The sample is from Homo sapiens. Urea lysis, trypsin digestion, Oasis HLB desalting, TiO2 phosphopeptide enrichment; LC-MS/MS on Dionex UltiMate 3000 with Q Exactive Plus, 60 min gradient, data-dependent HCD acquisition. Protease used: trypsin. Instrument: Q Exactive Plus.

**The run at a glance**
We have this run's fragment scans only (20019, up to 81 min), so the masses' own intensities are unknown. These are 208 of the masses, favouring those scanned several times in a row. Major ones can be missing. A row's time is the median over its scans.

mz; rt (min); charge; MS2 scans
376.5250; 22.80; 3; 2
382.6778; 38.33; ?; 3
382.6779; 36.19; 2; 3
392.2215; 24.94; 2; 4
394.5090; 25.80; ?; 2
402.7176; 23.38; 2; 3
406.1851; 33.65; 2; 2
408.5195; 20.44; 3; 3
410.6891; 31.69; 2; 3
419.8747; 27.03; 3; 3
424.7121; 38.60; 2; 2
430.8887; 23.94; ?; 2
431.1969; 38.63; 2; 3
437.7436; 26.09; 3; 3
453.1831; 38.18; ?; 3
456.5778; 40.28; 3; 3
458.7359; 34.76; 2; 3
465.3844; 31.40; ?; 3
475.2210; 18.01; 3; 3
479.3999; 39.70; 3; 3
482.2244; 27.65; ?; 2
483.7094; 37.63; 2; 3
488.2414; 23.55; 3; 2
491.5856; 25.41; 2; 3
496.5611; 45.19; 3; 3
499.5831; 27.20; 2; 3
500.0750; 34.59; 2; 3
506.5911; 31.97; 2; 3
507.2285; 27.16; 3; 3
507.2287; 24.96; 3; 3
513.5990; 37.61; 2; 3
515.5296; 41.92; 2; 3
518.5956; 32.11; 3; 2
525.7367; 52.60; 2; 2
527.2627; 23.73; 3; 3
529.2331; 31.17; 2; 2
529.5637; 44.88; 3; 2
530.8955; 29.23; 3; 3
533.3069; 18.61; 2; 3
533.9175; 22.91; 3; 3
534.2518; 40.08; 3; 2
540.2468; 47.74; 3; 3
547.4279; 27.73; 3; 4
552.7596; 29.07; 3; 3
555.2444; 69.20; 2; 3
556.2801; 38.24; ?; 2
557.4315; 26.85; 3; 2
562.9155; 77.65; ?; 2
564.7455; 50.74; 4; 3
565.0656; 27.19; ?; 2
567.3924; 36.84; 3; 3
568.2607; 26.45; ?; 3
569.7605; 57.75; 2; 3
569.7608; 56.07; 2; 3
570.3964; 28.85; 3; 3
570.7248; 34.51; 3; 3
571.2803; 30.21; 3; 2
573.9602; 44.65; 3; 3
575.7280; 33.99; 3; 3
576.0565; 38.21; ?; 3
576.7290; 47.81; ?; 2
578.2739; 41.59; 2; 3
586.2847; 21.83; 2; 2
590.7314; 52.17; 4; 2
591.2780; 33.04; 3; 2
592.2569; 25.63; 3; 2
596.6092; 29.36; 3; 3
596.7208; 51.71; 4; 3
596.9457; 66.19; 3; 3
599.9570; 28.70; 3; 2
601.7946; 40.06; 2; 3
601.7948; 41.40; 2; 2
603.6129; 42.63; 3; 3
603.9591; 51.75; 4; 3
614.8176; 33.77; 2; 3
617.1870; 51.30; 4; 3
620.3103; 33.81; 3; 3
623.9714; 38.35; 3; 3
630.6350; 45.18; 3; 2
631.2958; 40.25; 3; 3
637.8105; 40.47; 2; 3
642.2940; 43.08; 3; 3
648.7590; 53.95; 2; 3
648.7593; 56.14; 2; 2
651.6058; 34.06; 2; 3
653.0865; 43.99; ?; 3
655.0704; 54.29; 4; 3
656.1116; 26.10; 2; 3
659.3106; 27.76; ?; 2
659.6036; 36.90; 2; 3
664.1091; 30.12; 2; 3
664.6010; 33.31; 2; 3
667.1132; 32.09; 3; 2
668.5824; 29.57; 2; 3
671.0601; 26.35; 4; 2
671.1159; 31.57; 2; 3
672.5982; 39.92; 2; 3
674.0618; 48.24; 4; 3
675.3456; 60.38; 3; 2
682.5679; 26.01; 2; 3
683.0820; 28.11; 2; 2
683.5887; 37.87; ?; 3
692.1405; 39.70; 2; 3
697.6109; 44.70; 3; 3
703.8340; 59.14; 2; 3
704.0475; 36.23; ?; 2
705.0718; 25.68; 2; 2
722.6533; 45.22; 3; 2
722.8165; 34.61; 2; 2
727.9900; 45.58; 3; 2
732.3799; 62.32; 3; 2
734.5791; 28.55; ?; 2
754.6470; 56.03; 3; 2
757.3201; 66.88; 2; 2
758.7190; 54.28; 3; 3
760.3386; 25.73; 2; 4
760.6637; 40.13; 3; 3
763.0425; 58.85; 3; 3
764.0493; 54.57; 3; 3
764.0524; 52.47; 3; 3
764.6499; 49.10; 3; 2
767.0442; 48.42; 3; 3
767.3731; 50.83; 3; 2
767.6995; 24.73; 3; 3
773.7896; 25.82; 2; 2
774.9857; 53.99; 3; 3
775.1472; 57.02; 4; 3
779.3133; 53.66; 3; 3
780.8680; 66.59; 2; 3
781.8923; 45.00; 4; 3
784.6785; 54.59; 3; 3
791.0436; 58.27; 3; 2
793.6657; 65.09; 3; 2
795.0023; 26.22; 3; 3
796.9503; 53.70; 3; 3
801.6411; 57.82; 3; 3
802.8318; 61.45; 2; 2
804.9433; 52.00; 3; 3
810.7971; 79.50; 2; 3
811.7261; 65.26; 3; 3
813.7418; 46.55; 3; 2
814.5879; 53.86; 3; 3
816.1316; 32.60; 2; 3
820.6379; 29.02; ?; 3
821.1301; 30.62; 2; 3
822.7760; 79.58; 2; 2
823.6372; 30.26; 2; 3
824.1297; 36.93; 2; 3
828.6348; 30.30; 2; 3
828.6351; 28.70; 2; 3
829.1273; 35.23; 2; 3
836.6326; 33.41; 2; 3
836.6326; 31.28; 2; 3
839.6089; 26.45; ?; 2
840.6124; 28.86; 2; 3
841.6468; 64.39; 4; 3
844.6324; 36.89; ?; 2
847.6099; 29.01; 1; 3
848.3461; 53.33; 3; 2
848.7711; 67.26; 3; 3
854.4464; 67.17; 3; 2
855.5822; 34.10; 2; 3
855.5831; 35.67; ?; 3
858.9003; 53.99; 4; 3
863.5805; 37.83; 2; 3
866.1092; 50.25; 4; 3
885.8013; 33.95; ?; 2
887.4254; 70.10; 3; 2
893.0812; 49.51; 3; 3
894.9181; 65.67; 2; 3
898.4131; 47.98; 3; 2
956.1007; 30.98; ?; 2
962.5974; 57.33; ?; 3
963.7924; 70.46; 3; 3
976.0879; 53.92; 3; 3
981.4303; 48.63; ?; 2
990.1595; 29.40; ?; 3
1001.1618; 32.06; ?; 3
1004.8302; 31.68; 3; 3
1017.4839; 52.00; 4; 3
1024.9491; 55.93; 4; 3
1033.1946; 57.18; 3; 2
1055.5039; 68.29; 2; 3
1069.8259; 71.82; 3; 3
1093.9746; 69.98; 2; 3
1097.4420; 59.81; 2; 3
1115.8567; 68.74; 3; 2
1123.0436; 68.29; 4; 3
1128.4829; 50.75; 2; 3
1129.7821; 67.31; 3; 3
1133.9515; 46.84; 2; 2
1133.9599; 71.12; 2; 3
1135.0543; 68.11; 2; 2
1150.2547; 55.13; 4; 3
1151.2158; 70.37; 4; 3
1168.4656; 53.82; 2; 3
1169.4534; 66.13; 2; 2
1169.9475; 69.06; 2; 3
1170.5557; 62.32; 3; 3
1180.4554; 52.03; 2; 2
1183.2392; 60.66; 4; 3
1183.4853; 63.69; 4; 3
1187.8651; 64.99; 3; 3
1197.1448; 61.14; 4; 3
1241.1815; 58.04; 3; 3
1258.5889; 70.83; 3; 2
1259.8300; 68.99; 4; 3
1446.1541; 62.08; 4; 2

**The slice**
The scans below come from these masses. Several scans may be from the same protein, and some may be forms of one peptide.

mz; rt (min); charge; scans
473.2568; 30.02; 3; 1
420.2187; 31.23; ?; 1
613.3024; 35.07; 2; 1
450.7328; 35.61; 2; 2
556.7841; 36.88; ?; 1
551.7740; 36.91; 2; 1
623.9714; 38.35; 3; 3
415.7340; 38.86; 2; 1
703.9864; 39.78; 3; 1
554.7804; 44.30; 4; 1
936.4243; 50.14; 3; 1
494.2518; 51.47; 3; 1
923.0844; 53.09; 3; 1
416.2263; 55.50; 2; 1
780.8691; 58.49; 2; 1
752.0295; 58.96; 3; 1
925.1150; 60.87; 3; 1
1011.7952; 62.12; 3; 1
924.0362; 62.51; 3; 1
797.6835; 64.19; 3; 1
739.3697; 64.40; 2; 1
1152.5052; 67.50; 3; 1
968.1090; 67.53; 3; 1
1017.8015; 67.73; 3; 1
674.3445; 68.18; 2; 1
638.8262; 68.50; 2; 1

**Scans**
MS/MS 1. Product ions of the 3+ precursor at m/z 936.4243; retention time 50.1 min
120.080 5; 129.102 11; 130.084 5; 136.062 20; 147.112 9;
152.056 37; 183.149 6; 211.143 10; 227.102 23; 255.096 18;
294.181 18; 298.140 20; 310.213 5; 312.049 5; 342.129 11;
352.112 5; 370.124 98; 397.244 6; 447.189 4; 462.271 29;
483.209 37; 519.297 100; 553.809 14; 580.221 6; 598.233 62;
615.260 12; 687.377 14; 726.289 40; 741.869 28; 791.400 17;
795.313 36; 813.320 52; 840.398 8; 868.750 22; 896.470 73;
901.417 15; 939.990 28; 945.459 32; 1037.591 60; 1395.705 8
Sequence: not identified

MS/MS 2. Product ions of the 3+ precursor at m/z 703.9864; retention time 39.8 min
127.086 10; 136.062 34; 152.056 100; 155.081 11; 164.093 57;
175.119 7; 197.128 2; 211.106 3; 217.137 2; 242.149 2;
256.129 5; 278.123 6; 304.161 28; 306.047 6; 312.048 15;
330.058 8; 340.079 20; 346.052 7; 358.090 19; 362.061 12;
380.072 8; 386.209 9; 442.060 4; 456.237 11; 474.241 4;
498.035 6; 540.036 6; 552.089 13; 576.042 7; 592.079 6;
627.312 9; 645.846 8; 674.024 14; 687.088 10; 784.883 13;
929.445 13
Sequence: GPTSTSIDNIDGT(ph)PVRDER
Match confidence: probable, 90%
Next best: none in contention
From: Regulation of nuclear pre-mRNA domain-containing protein 2 (RPRD2, Q5VT52)
Assignments: a2 at 127.086, b2 at 155.081, y1 at 175.119, b3 at 256.129, y2 at 304.161, y6^2+ at 386.209, y8-H3PO4^2+ at 456.237, y11-H3PO4^2+ at 627.312, y14-H3PO4^2+ at 784.883, y17-H3PO4^2+ at 929.445

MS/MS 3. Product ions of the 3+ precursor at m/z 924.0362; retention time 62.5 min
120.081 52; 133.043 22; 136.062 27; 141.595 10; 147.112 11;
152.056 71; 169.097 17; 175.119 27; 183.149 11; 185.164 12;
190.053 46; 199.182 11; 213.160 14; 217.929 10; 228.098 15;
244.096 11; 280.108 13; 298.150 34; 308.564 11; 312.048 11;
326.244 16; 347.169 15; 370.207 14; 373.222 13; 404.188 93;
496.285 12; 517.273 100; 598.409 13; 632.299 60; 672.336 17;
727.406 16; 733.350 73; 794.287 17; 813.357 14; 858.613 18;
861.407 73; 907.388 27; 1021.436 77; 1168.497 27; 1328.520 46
Sequence: SSAFS(ph)PLGGC(cam)TPAEC(cam)FC(cam)QTDIGGDR
Match confidence: uncertain, 50%
Next best: SSAFSPLGGC(cam)T(ph)PAEC(cam)FC(cam)QTDIGGDR (outside chance, 15%); S(ph)SAFSPLGGC(cam)TPAEC(cam)FC(cam)QTDIGGDR (outside chance, 10%); SS(ph)AFSPLGGC(cam)TPAEC(cam)FC(cam)QTDIGGDR (outside chance, 10%)
These differ only in where the modification sits.
From: A-kinase anchor protein 11 (AKAP11, Q9UKA4)
Assignments (first sequence): Imm-F at 120.081, Imm-C(cam) at 133.043, int(PA) at 169.097, y1 at 175.119, b3-H2O at 228.098, y3 at 347.169, y4 at 404.188, y5 at 517.273, y6 at 632.299, b7-H3PO4 at 672.336, y7 at 733.350, y8 at 861.407, y9 at 1021.436, y10 at 1168.497

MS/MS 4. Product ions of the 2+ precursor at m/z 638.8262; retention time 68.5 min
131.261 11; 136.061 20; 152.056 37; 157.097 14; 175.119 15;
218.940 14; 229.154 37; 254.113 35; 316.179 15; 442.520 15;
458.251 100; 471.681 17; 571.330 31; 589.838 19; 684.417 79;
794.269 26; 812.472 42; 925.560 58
Sequence: S(ph)PSLQLLPWR
Match confidence: probable, 90%
Next best: SPS(ph)LQLLPWR (outside chance, 10%)
These differ only in where the modification sits.
From: RelA-associated inhibitor (PPP1R13L, Q8WUF5)
Assignments (first sequence): y1 at 175.119, b3-H3PO4 at 254.113, y3 at 458.251, y4 at 571.330, precursor-H3PO4^2+ at 589.838, y5 at 684.417, y6 at 812.472, y7 at 925.560

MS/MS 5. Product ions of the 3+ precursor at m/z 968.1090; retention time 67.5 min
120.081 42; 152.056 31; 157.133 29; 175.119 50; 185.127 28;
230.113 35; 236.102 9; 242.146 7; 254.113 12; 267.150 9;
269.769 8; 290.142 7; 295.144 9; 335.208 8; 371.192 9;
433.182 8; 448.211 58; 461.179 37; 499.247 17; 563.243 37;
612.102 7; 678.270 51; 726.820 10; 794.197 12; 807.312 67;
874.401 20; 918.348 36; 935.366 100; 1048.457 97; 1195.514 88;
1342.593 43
Sequence: ALTQPS(ph)PVSTPSSVQFFLQEDDSADR
Match confidence: favoured, 65%
Next best: ALT(ph)QPSPVSTPSSVQFFLQEDDSADR (outside chance, 10%); ALTQPSPVST(ph)PSSVQFFLQEDDSADR (outside chance, 5%); none of these (outside chance, 20%)
These differ only in where the modification sits.
From: Anion exchange protein 2 (SLC4A2, P04920), if the peptide is right
Assignments (first sequence): Imm-F at 120.081, a2 at 157.133, y1 at 175.119, b2 at 185.127, int(TQ) at 230.113, int(FF-CO) at 267.150, y2 at 290.142, int(FF) at 295.144, int(LQE) at 371.192, y4 at 448.211, int(PS(ph)PV) at 461.179, int(PSSVQ) at 499.247, y5 at 563.243, y6 at 678.270, y12-H2O^2+ at 726.820, y7 at 807.312, b8 at 874.401, y8-NH3 at 918.348, y8 at 935.366, y9 at 1048.457, y10 at 1195.514, y11 at 1342.593

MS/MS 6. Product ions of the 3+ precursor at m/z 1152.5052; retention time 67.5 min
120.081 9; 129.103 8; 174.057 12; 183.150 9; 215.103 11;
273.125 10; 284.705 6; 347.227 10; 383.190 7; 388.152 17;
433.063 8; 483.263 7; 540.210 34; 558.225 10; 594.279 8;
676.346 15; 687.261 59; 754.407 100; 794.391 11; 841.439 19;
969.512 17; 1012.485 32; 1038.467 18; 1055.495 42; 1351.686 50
Sequence: (ac)-MVDSTEYEVASQPEVETS(ph)PLGDGASPGPEQVK
Match confidence: outside chance, 25%
Next best: (ac)-MVDSTEYEVAS(ph)QPEVETSPLGDGASPGPEQVK (outside chance, 10%); (ac)-MVDS(ph)TEYEVASQPEVETSPLGDGASPGPEQVK (outside chance, 10%); (ac)-MVDST(ph)EYEVASQPEVETSPLGDGASPGPEQVK (outside chance, 5%); none of these (uncertain, 50%)
These differ only in where the modification sits.
From: Y+L amino acid transporter 1 (SLC7A7, Q9UM01), if the peptide is right
Assignments (first sequence): y1-H2O at 129.103, b1 at 174.057, int(VD) at 215.103, b2 at 273.125, int(PLGD) at 383.190, b3 at 388.152, b5-H2O at 558.225, y14^2+ at 676.346, b6-H2O at 687.261, y7 at 754.407, y8 at 841.439, y10 at 969.512, y14 at 1351.686

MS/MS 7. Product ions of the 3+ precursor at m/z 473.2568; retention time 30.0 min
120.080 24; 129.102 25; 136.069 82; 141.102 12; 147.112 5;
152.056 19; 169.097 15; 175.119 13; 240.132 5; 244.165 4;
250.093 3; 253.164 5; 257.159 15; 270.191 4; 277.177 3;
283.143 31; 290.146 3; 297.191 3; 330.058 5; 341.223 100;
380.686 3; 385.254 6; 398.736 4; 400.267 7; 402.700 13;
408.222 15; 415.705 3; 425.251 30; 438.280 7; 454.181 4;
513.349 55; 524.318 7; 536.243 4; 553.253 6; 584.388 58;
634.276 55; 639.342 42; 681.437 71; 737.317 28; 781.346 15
Sequence: KQS(ph)VVDPALRPK
Match confidence: secure, 99%
Next best: none in contention
From: Katanin-interacting protein (KATNIP, O60303)
Assignments: b2-H2O^2+ at 120.080, y1-H2O at 129.102, int(PA-CO) at 141.102, y1 at 147.112, int(PA) at 169.097, b2-NH3 at 240.132, y2 at 244.165, b2 at 257.159, int(LR) at 270.191, y6^2+ at 341.223, y7^2+ at 398.736, y3 at 400.267, b4-H3PO4 at 425.251, int(PALR) at 438.280, y4 at 513.349, b5-H3PO4 at 524.318, y5 at 584.388, b6-H3PO4 at 639.342, y6 at 681.437, b6 at 737.317

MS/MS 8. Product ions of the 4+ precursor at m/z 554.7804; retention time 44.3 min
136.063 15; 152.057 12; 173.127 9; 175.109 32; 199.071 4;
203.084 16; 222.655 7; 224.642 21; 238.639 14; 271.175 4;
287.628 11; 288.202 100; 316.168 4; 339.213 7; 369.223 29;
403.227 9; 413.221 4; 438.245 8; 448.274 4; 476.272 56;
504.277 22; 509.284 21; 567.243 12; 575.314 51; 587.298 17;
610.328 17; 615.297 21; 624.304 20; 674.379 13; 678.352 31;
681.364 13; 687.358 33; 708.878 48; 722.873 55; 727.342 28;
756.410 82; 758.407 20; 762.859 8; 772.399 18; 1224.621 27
Sequence: RIS(ph)HMPSRPELSAVATDLR
Match confidence: secure, 99%
Next best: none in contention
From: Rho-related GTP-binding protein RhoE (RND3, P61587)
Assignments: b4-H3PO4^2+ at 238.639, y2-NH3 at 271.175, b4^2+ at 287.628, y2 at 288.202, b3-H3PO4 at 339.213, y3 at 403.227, int(PSRP) at 438.245, b4-H3PO4 at 476.272, y4 at 504.277, y5 at 575.314, b10-H3PO4^2+ at 587.298, y6 at 674.379, b12-H3PO4^2+ at 687.358, b13-H3PO4^2+ at 722.873, b12-H2O^2+ at 727.342, y14^2+ at 756.410, b13-H2O^2+ at 762.859

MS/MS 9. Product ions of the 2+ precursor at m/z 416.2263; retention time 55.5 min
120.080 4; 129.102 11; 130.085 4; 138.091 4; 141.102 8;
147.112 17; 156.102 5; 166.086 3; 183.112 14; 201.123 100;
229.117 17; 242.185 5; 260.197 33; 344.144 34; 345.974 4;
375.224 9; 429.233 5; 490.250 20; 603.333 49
Sequence: DLIDDLK
Match confidence: uncertain, 45%
Next best: DLLDDLK (uncertain, 45%)
I/L variants: identical fragment masses.
From: Annexin A4 (ANXA4, P09525) (or a close relative)
Assignments (first sequence): y1-H2O at 129.102, y1-NH3 at 130.085, y1 at 147.112, a2 at 201.123, b2 at 229.117, y2-H2O at 242.185, y2 at 260.197, int(IDD) at 344.144, y3 at 375.224, y4 at 490.250, y5 at 603.333

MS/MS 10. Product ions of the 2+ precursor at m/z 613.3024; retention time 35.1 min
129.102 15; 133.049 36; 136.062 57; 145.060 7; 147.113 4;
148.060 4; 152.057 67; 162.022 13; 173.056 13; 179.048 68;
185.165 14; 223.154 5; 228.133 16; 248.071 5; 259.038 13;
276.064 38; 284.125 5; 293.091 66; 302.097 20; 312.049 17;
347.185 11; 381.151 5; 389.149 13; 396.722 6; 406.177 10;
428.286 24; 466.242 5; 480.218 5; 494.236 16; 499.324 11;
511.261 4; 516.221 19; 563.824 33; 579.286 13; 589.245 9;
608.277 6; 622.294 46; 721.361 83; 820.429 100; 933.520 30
Sequence: IQDHQVVINC(cam)
Match confidence: secure, 99%
Next best: none in contention
From: Protein enabled homolog (ENAH, Q8N8S7)
Assignments: y1 at 179.048, int(QV) at 228.133, y2-NH3 at 276.064, y2 at 293.091, int(QDH) at 381.151, y3-NH3 at 389.149, y3 at 406.177, a4 at 466.242, int(DHQV) at 480.218, b4 at 494.236, b5 at 622.294, b6 at 721.361, b7 at 820.429, b8 at 933.520

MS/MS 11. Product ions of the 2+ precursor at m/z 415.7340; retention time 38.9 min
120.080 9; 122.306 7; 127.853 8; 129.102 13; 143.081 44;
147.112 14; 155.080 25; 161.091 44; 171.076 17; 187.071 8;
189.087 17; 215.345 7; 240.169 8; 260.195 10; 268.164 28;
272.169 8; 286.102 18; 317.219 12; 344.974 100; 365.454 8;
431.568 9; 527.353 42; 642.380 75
Sequence: STDLPGLK
Match confidence: probable, 90%
Next best: none in contention
From: Tenascin (TNC, P24821)
Assignments: y1-H2O at 129.102, y1 at 147.112, int(PG) at 155.080, a2 at 161.091, b2-H2O at 171.076, b2 at 189.087, y2 at 260.195, int(LPG) at 268.164, b3-H2O at 286.102, y3 at 317.219, y5 at 527.353, y6 at 642.380

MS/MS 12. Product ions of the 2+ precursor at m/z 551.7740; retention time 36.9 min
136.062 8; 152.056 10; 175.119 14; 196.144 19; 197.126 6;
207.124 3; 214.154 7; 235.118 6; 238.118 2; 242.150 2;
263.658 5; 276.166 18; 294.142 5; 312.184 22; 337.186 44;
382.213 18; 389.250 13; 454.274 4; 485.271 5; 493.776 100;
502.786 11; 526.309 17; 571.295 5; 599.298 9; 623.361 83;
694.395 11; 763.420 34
Sequence: QLS(ph)APHITR
Match confidence: secure, 99%
Next best: none in contention
From: Protein FAM83G (FAM83G, A6ND36)
Assignments: y1 at 175.119, int(PH-CO) at 207.124, a2 at 214.154, int(PH) at 235.118, b2 at 242.150, y4^2+ at 263.658, y2 at 276.166, y5^2+ at 312.184, y3 at 389.250, precursor-H3PO4^2+ at 502.786, y4 at 526.309, y5 at 623.361, y6 at 694.395, y7-H3PO4 at 763.420

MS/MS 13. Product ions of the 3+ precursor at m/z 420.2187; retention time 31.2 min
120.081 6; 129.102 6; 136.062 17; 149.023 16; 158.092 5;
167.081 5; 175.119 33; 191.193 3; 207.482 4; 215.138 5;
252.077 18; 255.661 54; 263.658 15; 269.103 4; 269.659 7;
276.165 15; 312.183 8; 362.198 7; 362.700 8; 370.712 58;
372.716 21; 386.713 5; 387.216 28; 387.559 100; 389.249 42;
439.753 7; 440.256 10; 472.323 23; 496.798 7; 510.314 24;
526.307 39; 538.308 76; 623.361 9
Compared with scan 12, the neutral mass is about 156.10 Da heavier. The peaks in common include scan 12's y1, y2, y3, y4, y4^2+, y5 and y5^2+.
Sequence: RQLS(ph)APHITR
Match confidence: secure, 99%
Next best: none in contention
From: Protein FAM83G (FAM83G, A6ND36)
Assignments: y1-NH3 at 158.092, y1 at 175.119, int(IT) at 215.138, y4^2+ at 263.658, b5-H3PO4^2+ at 269.659, y2 at 276.165, y5^2+ at 312.183, b7-H3PO4^2+ at 386.713, precursor-H3PO4^3+ at 387.559, y3 at 389.249, y4 at 526.307, b5-H3PO4 at 538.308, y5 at 623.361

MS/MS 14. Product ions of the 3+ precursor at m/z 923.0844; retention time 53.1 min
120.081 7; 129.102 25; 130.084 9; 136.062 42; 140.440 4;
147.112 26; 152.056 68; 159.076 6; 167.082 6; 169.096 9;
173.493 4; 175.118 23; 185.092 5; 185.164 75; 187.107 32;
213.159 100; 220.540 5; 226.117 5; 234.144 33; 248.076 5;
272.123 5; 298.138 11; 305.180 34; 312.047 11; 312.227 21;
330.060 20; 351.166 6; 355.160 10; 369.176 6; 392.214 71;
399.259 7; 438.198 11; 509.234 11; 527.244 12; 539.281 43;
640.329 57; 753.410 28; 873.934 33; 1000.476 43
Sequence: IVVSPSTTAS(ph)PAEGTSSDSC(cam)LTFSASK
Match confidence: outside chance, 30%
Next best: IVVSPSTTASPAEGTS(ph)SDSC(cam)LTFSASK (outside chance, 20%); IVVSPSTTASPAEGTSS(ph)DSC(cam)LTFSASK (outside chance, 15%); IVVSPSTTASPAEGT(ph)SSDSC(cam)LTFSASK (outside chance, 10%); none of these (outside chance, 25%)
These differ only in where the modification sits.
From: Serine/threonine-protein kinase SIK1 (SIK1, P57059), if the peptide is right
Assignments (first sequence): Imm-F at 120.081, y1-H2O at 129.102, y1-NH3 at 130.084, y1 at 147.112, int(GT) at 159.076, int(SP-H2O) at 167.082, int(PA) at 169.096, int(SP) at 185.092, a2 at 185.164, int(VS) at 187.107, b2 at 213.159, y2 at 234.144, int(SPS) at 272.123, int(PAE) at 298.138, y3 at 305.180, b3 at 312.227, int(PAEG) at 355.160, y4 at 392.214, b4 at 399.259, y5 at 539.281, y6 at 640.329, y7 at 753.410, y9 at 1000.476

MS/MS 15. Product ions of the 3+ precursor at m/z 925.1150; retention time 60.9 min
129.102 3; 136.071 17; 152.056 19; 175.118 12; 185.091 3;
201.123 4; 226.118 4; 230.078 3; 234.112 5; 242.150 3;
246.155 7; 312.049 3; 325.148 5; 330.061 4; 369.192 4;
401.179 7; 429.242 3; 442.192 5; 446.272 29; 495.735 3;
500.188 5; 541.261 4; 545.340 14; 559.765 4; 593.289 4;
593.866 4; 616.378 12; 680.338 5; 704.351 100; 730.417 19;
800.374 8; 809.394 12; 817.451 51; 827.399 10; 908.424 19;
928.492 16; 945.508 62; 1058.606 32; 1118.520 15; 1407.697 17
Sequence: EDRPIS(ph)FYQLGSNQLQSNAVSLAR
Match confidence: secure, 98%
Next best: none in contention
From: Arf-GAP with SH3 domain, ANK repeat and PH domain-containing protein 2 (ASAP2, O43150)
Assignments: y1 at 175.118, int(SL) at 201.123, int(QL) at 242.150, y2 at 246.155, b3 at 401.179, y4-NH3 at 429.242, y4 at 446.272, b8-H3PO4^2+ at 495.735, y5 at 545.340, b9-H3PO4^2+ at 559.765, y6 at 616.378, b6-H3PO4 at 680.338, y7 at 730.417, b14-H3PO4^2+ at 809.394, y8 at 817.451, b7-H3PO4 at 827.399, y9-NH3 at 928.492, y9 at 945.508, y10 at 1058.606, b9-H3PO4 at 1118.520

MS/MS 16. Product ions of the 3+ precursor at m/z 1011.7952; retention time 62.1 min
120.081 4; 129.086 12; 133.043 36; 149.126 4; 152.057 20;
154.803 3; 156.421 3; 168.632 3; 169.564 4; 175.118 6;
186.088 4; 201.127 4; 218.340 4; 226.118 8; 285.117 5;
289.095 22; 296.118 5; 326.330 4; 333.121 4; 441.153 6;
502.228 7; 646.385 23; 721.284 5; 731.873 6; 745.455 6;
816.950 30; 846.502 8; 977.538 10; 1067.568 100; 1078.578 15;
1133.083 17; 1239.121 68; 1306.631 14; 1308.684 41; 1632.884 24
Sequence: GAC(cam)ST(ph)PDMPQFEPVKTETMTVSSLAIR
Match confidence: favoured, 70%
Next best: GAC(cam)S(ph)TPDMPQFEPVKTETMTVSSLAIR (outside chance, 15%)
These differ only in where the modification sits.
From: Band 4.1-like protein 1 (EPB41L1, Q9H4G0)
Assignments (first sequence): Imm-F at 120.081, Imm-C(cam) at 133.043, y1 at 175.118, int(PQ) at 226.118, b3 at 289.095, int(PQFE) at 502.228, y6 at 646.385, y7 at 745.455, y15^2+ at 816.950, y8 at 846.502, y9 at 977.538, y19^2+ at 1067.568, y10 at 1078.578, y20^2+ at 1133.083, y22^2+ at 1239.121, y12 at 1308.684, y15 at 1632.884

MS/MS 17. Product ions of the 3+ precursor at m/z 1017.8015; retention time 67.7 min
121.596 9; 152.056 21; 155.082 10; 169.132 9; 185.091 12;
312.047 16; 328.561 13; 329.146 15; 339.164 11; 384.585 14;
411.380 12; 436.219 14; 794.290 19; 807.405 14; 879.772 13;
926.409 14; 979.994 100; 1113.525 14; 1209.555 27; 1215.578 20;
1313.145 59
Sequence: SPGSPVGEGTGS(ph)PPKWQIGEQEFEALMR
Match confidence: uncertain, 50%
Next best: SPGSPVGEGT(ph)GSPPKWQIGEQEFEALMR (outside chance, 10%); none of these (uncertain, 40%)
These differ only in where the modification sits.
From: Alpha-adducin (ADD1, P35611), if the peptide is right
Assignments (first sequence): int(PG) at 155.082, b2 at 185.091, b4 at 329.146, int(PGSP) at 339.164, b11 at 926.409, y16^2+ at 979.994, y10 at 1209.555, y24-H3PO4^2+ at 1313.145

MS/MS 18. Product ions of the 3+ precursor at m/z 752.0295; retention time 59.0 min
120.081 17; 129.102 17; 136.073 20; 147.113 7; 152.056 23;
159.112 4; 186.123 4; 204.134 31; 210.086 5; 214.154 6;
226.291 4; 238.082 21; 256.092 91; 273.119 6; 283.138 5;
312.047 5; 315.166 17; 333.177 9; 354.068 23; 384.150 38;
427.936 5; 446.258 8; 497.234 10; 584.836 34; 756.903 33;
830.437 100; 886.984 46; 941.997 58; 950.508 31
Sequence: S(ph)GEQIFTQDVRPEQLLEGK
Match confidence: secure, 99%
Next best: none in contention
From: Caskin-2 (CASKIN2, Q8WXE0)
Assignments: Imm-F at 120.081, y1-H2O at 129.102, y1 at 147.113, y2-H2O at 186.123, y2 at 204.134, b3-H3PO4 at 256.092, y3-H2O at 315.166, y3 at 333.177, b3 at 354.068, b4-H3PO4 at 384.150, y4 at 446.258, b5-H3PO4 at 497.234, y10^2+ at 584.836, y13^2+ at 756.903, y14^2+ at 830.437, y15^2+ at 886.984, y16-H2O^2+ at 941.997

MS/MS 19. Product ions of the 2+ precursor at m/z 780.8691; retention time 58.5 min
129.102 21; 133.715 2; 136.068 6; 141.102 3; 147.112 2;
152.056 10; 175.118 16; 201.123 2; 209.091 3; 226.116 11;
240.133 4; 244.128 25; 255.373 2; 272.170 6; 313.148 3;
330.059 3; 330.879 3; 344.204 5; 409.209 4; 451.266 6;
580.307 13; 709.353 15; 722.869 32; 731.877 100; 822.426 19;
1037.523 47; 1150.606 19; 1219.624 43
Sequence: KDS(ph)LSQLEEYLR
Match confidence: secure, 99%
Next best: none in contention
From: Katanin-interacting protein (KATNIP, O60303)
Assignments: y1 at 175.118, int(LS) at 201.123, b2-H2O at 226.116, b2 at 244.128, b3-H3PO4 at 313.148, y3 at 451.266, y4 at 580.307, y5 at 709.353, precursor-H3PO4^2+ at 731.877, y6 at 822.426, y8 at 1037.523, y9 at 1150.606, y10-H3PO4 at 1219.624

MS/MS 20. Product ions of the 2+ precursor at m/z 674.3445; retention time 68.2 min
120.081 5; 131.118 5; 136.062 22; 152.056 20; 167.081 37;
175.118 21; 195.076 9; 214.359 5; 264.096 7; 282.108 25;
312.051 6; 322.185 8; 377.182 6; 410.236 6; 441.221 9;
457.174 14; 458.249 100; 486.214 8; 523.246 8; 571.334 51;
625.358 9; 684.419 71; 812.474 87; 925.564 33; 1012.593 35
Compared with scan 4, this peptide measures about 71.04 Da heavier. The peaks in common include that scan's y1, y3, y4, y5, y6 and y7.
Sequence: AS(ph)PSLQLLPWR
Match confidence: secure, 99%
Next best: none in contention
From: RelA-associated inhibitor (PPP1R13L, Q8WUF5)
Assignments: y1 at 175.118, y3-NH3 at 441.221, y3 at 458.249, y4 at 571.334, precursor-H3PO4^2+ at 625.358, y5 at 684.419, y6 at 812.474, y7 at 925.564, y8 at 1012.593

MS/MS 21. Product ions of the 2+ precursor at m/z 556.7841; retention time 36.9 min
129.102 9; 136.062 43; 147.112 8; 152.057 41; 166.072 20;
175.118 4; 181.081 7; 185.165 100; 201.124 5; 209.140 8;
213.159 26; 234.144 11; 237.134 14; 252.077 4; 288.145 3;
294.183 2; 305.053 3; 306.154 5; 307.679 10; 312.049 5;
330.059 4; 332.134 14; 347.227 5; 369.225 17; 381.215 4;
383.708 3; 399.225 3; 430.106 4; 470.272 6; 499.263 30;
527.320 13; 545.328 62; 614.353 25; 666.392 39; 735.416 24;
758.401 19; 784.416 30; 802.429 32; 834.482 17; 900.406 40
Sequence: VLSTS(ph)PTISK
Match confidence: probable, 95%
Next best: none in contention
From: IQ domain-containing protein E (IQCE, Q6IPM2)
Assignments: y1-H2O at 129.102, y1 at 147.112, a2 at 185.165, int(LS) at 201.124, b2 at 213.159, y2 at 234.144, y6-H3PO4^2+ at 307.679, y3 at 347.227, int(PTIS) at 399.225, y5-H2O at 527.320, y5 at 545.328, y6-H3PO4 at 614.353, y8-H3PO4 at 802.429, y8 at 900.406

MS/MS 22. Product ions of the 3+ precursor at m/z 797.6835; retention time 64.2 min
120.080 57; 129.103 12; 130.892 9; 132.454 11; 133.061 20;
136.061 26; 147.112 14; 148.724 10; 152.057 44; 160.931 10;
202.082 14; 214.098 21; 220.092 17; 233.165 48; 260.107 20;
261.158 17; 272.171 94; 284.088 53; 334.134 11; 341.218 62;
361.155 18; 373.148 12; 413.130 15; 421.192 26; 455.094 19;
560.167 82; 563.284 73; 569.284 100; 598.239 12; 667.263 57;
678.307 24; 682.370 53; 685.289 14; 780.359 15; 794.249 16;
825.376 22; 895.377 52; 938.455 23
Sequence: none found

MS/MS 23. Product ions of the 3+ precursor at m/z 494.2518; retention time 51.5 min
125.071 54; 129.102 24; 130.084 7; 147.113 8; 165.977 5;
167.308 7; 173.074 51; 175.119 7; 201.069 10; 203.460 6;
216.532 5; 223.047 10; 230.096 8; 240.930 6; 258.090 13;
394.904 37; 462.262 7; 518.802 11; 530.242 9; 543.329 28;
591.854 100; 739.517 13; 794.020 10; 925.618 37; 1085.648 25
Sequence: S(ph)MPC(cam)SVIRPILK
Match confidence: probable, 90%
Next best: none in contention
From: M-phase inducer phosphatase 2 (CDC25B, P30305)
Assignments: y1-H2O at 129.102, y1-NH3 at 130.084, y1 at 147.113, b2-H3PO4 at 201.069, int(PC(cam)-CO) at 230.096, int(PC(cam)) at 258.090, y10^3+ at 394.904, y9^2+ at 543.329, y10^2+ at 591.854, y6 at 739.517, y8 at 925.618, y9 at 1085.648

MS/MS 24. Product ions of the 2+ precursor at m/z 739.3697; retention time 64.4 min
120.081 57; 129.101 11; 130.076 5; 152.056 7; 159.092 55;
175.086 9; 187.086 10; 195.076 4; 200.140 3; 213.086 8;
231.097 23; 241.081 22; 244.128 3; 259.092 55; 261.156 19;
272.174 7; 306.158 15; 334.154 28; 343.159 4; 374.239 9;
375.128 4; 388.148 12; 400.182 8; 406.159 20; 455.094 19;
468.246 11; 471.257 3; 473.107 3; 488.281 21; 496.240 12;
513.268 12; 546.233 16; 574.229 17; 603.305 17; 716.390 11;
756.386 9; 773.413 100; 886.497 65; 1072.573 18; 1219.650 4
Sequence: EEFWLGLDNLNK
Match confidence: secure, 99%
Next best: none in contention
From: Tenascin (TNC, P24821)
Assignments: Imm-F at 120.081, y1-H2O at 129.101, Imm-W at 159.092, a2 at 231.097, b2-H2O at 241.081, y2-NH3 at 244.128, b2 at 259.092, y2 at 261.156, int(FW-CO) at 306.158, int(FW) at 334.154, int(LDN) at 343.159, y3 at 374.239, b3-H2O at 388.148, int(GLDN) at 400.182, b3 at 406.159, y4-NH3 at 471.257, y4 at 488.281, b4-H2O at 574.229, y5 at 603.305, y6 at 716.390, y7-NH3 at 756.386, y7 at 773.413, y8 at 886.497, y9 at 1072.573, y10 at 1219.650

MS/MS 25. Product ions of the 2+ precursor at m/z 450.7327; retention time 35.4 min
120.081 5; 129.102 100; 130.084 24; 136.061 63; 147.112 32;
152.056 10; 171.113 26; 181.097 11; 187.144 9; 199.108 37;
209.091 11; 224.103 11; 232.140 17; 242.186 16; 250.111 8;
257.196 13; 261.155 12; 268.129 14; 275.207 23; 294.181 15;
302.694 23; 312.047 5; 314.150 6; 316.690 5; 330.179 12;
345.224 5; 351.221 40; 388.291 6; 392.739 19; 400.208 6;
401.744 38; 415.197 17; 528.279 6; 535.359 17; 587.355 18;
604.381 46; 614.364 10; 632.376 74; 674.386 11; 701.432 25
Sequence: TPS(ph)FLKK
Match confidence: secure, 98%
Next best: none in contention
From: Alpha-adducin (ADD1, P35611) (or a close relative)
Assignments: Imm-F at 120.081, y1-H2O at 129.102, y1-NH3 at 130.084, y1 at 147.112, a2 at 171.113, b2-H2O at 181.097, b2 at 199.108, int(LK) at 242.186, y2-H2O at 257.196, b3-H3PO4 at 268.129, y2 at 275.207, y5-H3PO4^2+ at 302.694, y6-H3PO4^2+ at 351.221, y3 at 388.291, y6^2+ at 400.208, precursor-H3PO4^2+ at 401.744, b4-H3PO4 at 415.197, b5-H3PO4 at 528.279, y4 at 535.359, y5-H3PO4 at 604.381, y6-H3PO4 at 701.432

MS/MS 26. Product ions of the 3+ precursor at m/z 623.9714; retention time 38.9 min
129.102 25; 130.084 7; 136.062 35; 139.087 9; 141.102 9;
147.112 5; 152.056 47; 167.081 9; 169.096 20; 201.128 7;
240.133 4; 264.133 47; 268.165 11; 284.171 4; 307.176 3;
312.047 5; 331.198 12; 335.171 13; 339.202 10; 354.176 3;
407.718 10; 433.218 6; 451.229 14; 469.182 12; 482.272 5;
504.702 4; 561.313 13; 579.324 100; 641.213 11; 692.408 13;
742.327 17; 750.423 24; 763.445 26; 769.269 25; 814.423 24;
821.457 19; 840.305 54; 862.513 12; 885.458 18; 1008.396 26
Sequence: RGS(ph)MEQAPAVALPPTHK
Match confidence: secure, 99%
Next best: none in contention
From: RelA-associated inhibitor (PPP1R13L, Q8WUF5)
Assignments: y1-H2O at 129.102, y1-NH3 at 130.084, int(AP-CO) at 141.102, y1 at 147.112, int(AP) at 169.096, int(APA) at 240.133, int(PAV) at 268.165, y2 at 284.171, int(APAV) at 339.202, int(PPTH) at 433.218, b8^2+ at 469.182, y4 at 482.272, b9^2+ at 504.702, y5-H2O at 561.313, y5 at 579.324, b5 at 641.213, y6 at 692.408, b7-H3PO4 at 742.327, y7 at 763.445, b6 at 769.269, b7 at 840.305, y8 at 862.513, b9 at 1008.396

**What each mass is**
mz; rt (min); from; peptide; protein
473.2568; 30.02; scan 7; KQS(ph)VVDPALRPK; KATNIP
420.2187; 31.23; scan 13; RQLS(ph)APHITR; FAM83G
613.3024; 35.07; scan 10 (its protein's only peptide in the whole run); IQDHQVVINC(cam); ENAH (rests on one peptide)
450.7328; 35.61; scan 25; TPS(ph)FLKK; ADD1 (or a close relative)
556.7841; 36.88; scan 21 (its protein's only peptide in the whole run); VLSTS(ph)PTISK; IQCE (rests on one peptide)
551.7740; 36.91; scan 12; QLS(ph)APHITR; FAM83G
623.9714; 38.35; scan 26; RGS(ph)MEQAPAVALPPTHK; PPP1R13L
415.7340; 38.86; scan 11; STDLPGLK; TNC
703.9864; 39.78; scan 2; GPTSTSIDNIDGT(ph)PVRDER; RPRD2
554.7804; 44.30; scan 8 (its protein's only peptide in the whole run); RIS(ph)HMPSRPELSAVATDLR; RND3 (rests on one peptide)
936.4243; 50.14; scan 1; unknown; -
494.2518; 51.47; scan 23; S(ph)MPC(cam)SVIRPILK; CDC25B
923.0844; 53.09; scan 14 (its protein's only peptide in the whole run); IVVSPSTTAS(ph)PAEGTSSDSC(cam)LTFSASK (only a guess); SIK1, if the peptide is right (rests on one peptide)
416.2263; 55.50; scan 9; DLIDDLK (I or L uncertain); ANXA4 (or a close relative)
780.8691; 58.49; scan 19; KDS(ph)LSQLEEYLR; KATNIP
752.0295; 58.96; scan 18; S(ph)GEQIFTQDVRPEQLLEGK; CASKIN2
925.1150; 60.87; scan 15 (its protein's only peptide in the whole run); EDRPIS(ph)FYQLGSNQLQSNAVSLAR; ASAP2 (rests on one peptide)
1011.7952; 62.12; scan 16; GAC(cam)ST(ph)PDMPQFEPVKTETMTVSSLAIR (site uncertain); EPB41L1
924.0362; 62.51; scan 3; SSAFS(ph)PLGGC(cam)TPAEC(cam)FC(cam)QTDIGGDR (site uncertain); AKAP11
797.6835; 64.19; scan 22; unknown; -
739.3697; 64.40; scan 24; EEFWLGLDNLNK; TNC
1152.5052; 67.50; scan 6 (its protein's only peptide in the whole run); (ac)-MVDSTEYEVASQPEVETS(ph)PLGDGASPGPEQVK (only a guess); SLC7A7, if the peptide is right (rests on one peptide)
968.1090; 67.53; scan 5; ALTQPS(ph)PVSTPSSVQFFLQEDDSADR (uncertain); SLC4A2, if the peptide is right
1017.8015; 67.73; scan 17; SPGSPVGEGTGS(ph)PPKWQIGEQEFEALMR (only a guess); ADD1, if the peptide is right
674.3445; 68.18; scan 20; AS(ph)PSLQLLPWR; PPP1R13L
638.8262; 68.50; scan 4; S(ph)PSLQLLPWR (site uncertain); PPP1R13L

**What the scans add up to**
- Scans 4, 20 and 26: 3 peptides of RelA-associated inhibitor (PPP1R13L, Q8WUF5). These scans cover residues 279-289 and 524-540 of its 828 residues.
- Scans 7 and 19: 2 peptides of Katanin-interacting protein (KATNIP, O60303). These scans cover residues 689-700 and 1594-1605 of its 1618 residues.
- Scans 11 and 24: 2 peptides of Tenascin (TNC, P24821). These scans cover residues 1219-1226 and 2052-2063 of its 2201 residues.
- Scans 12 and 13: 2 peptides of Protein FAM83G (FAM83G, A6ND36). These scans cover residues 647-656 of its 823 residues.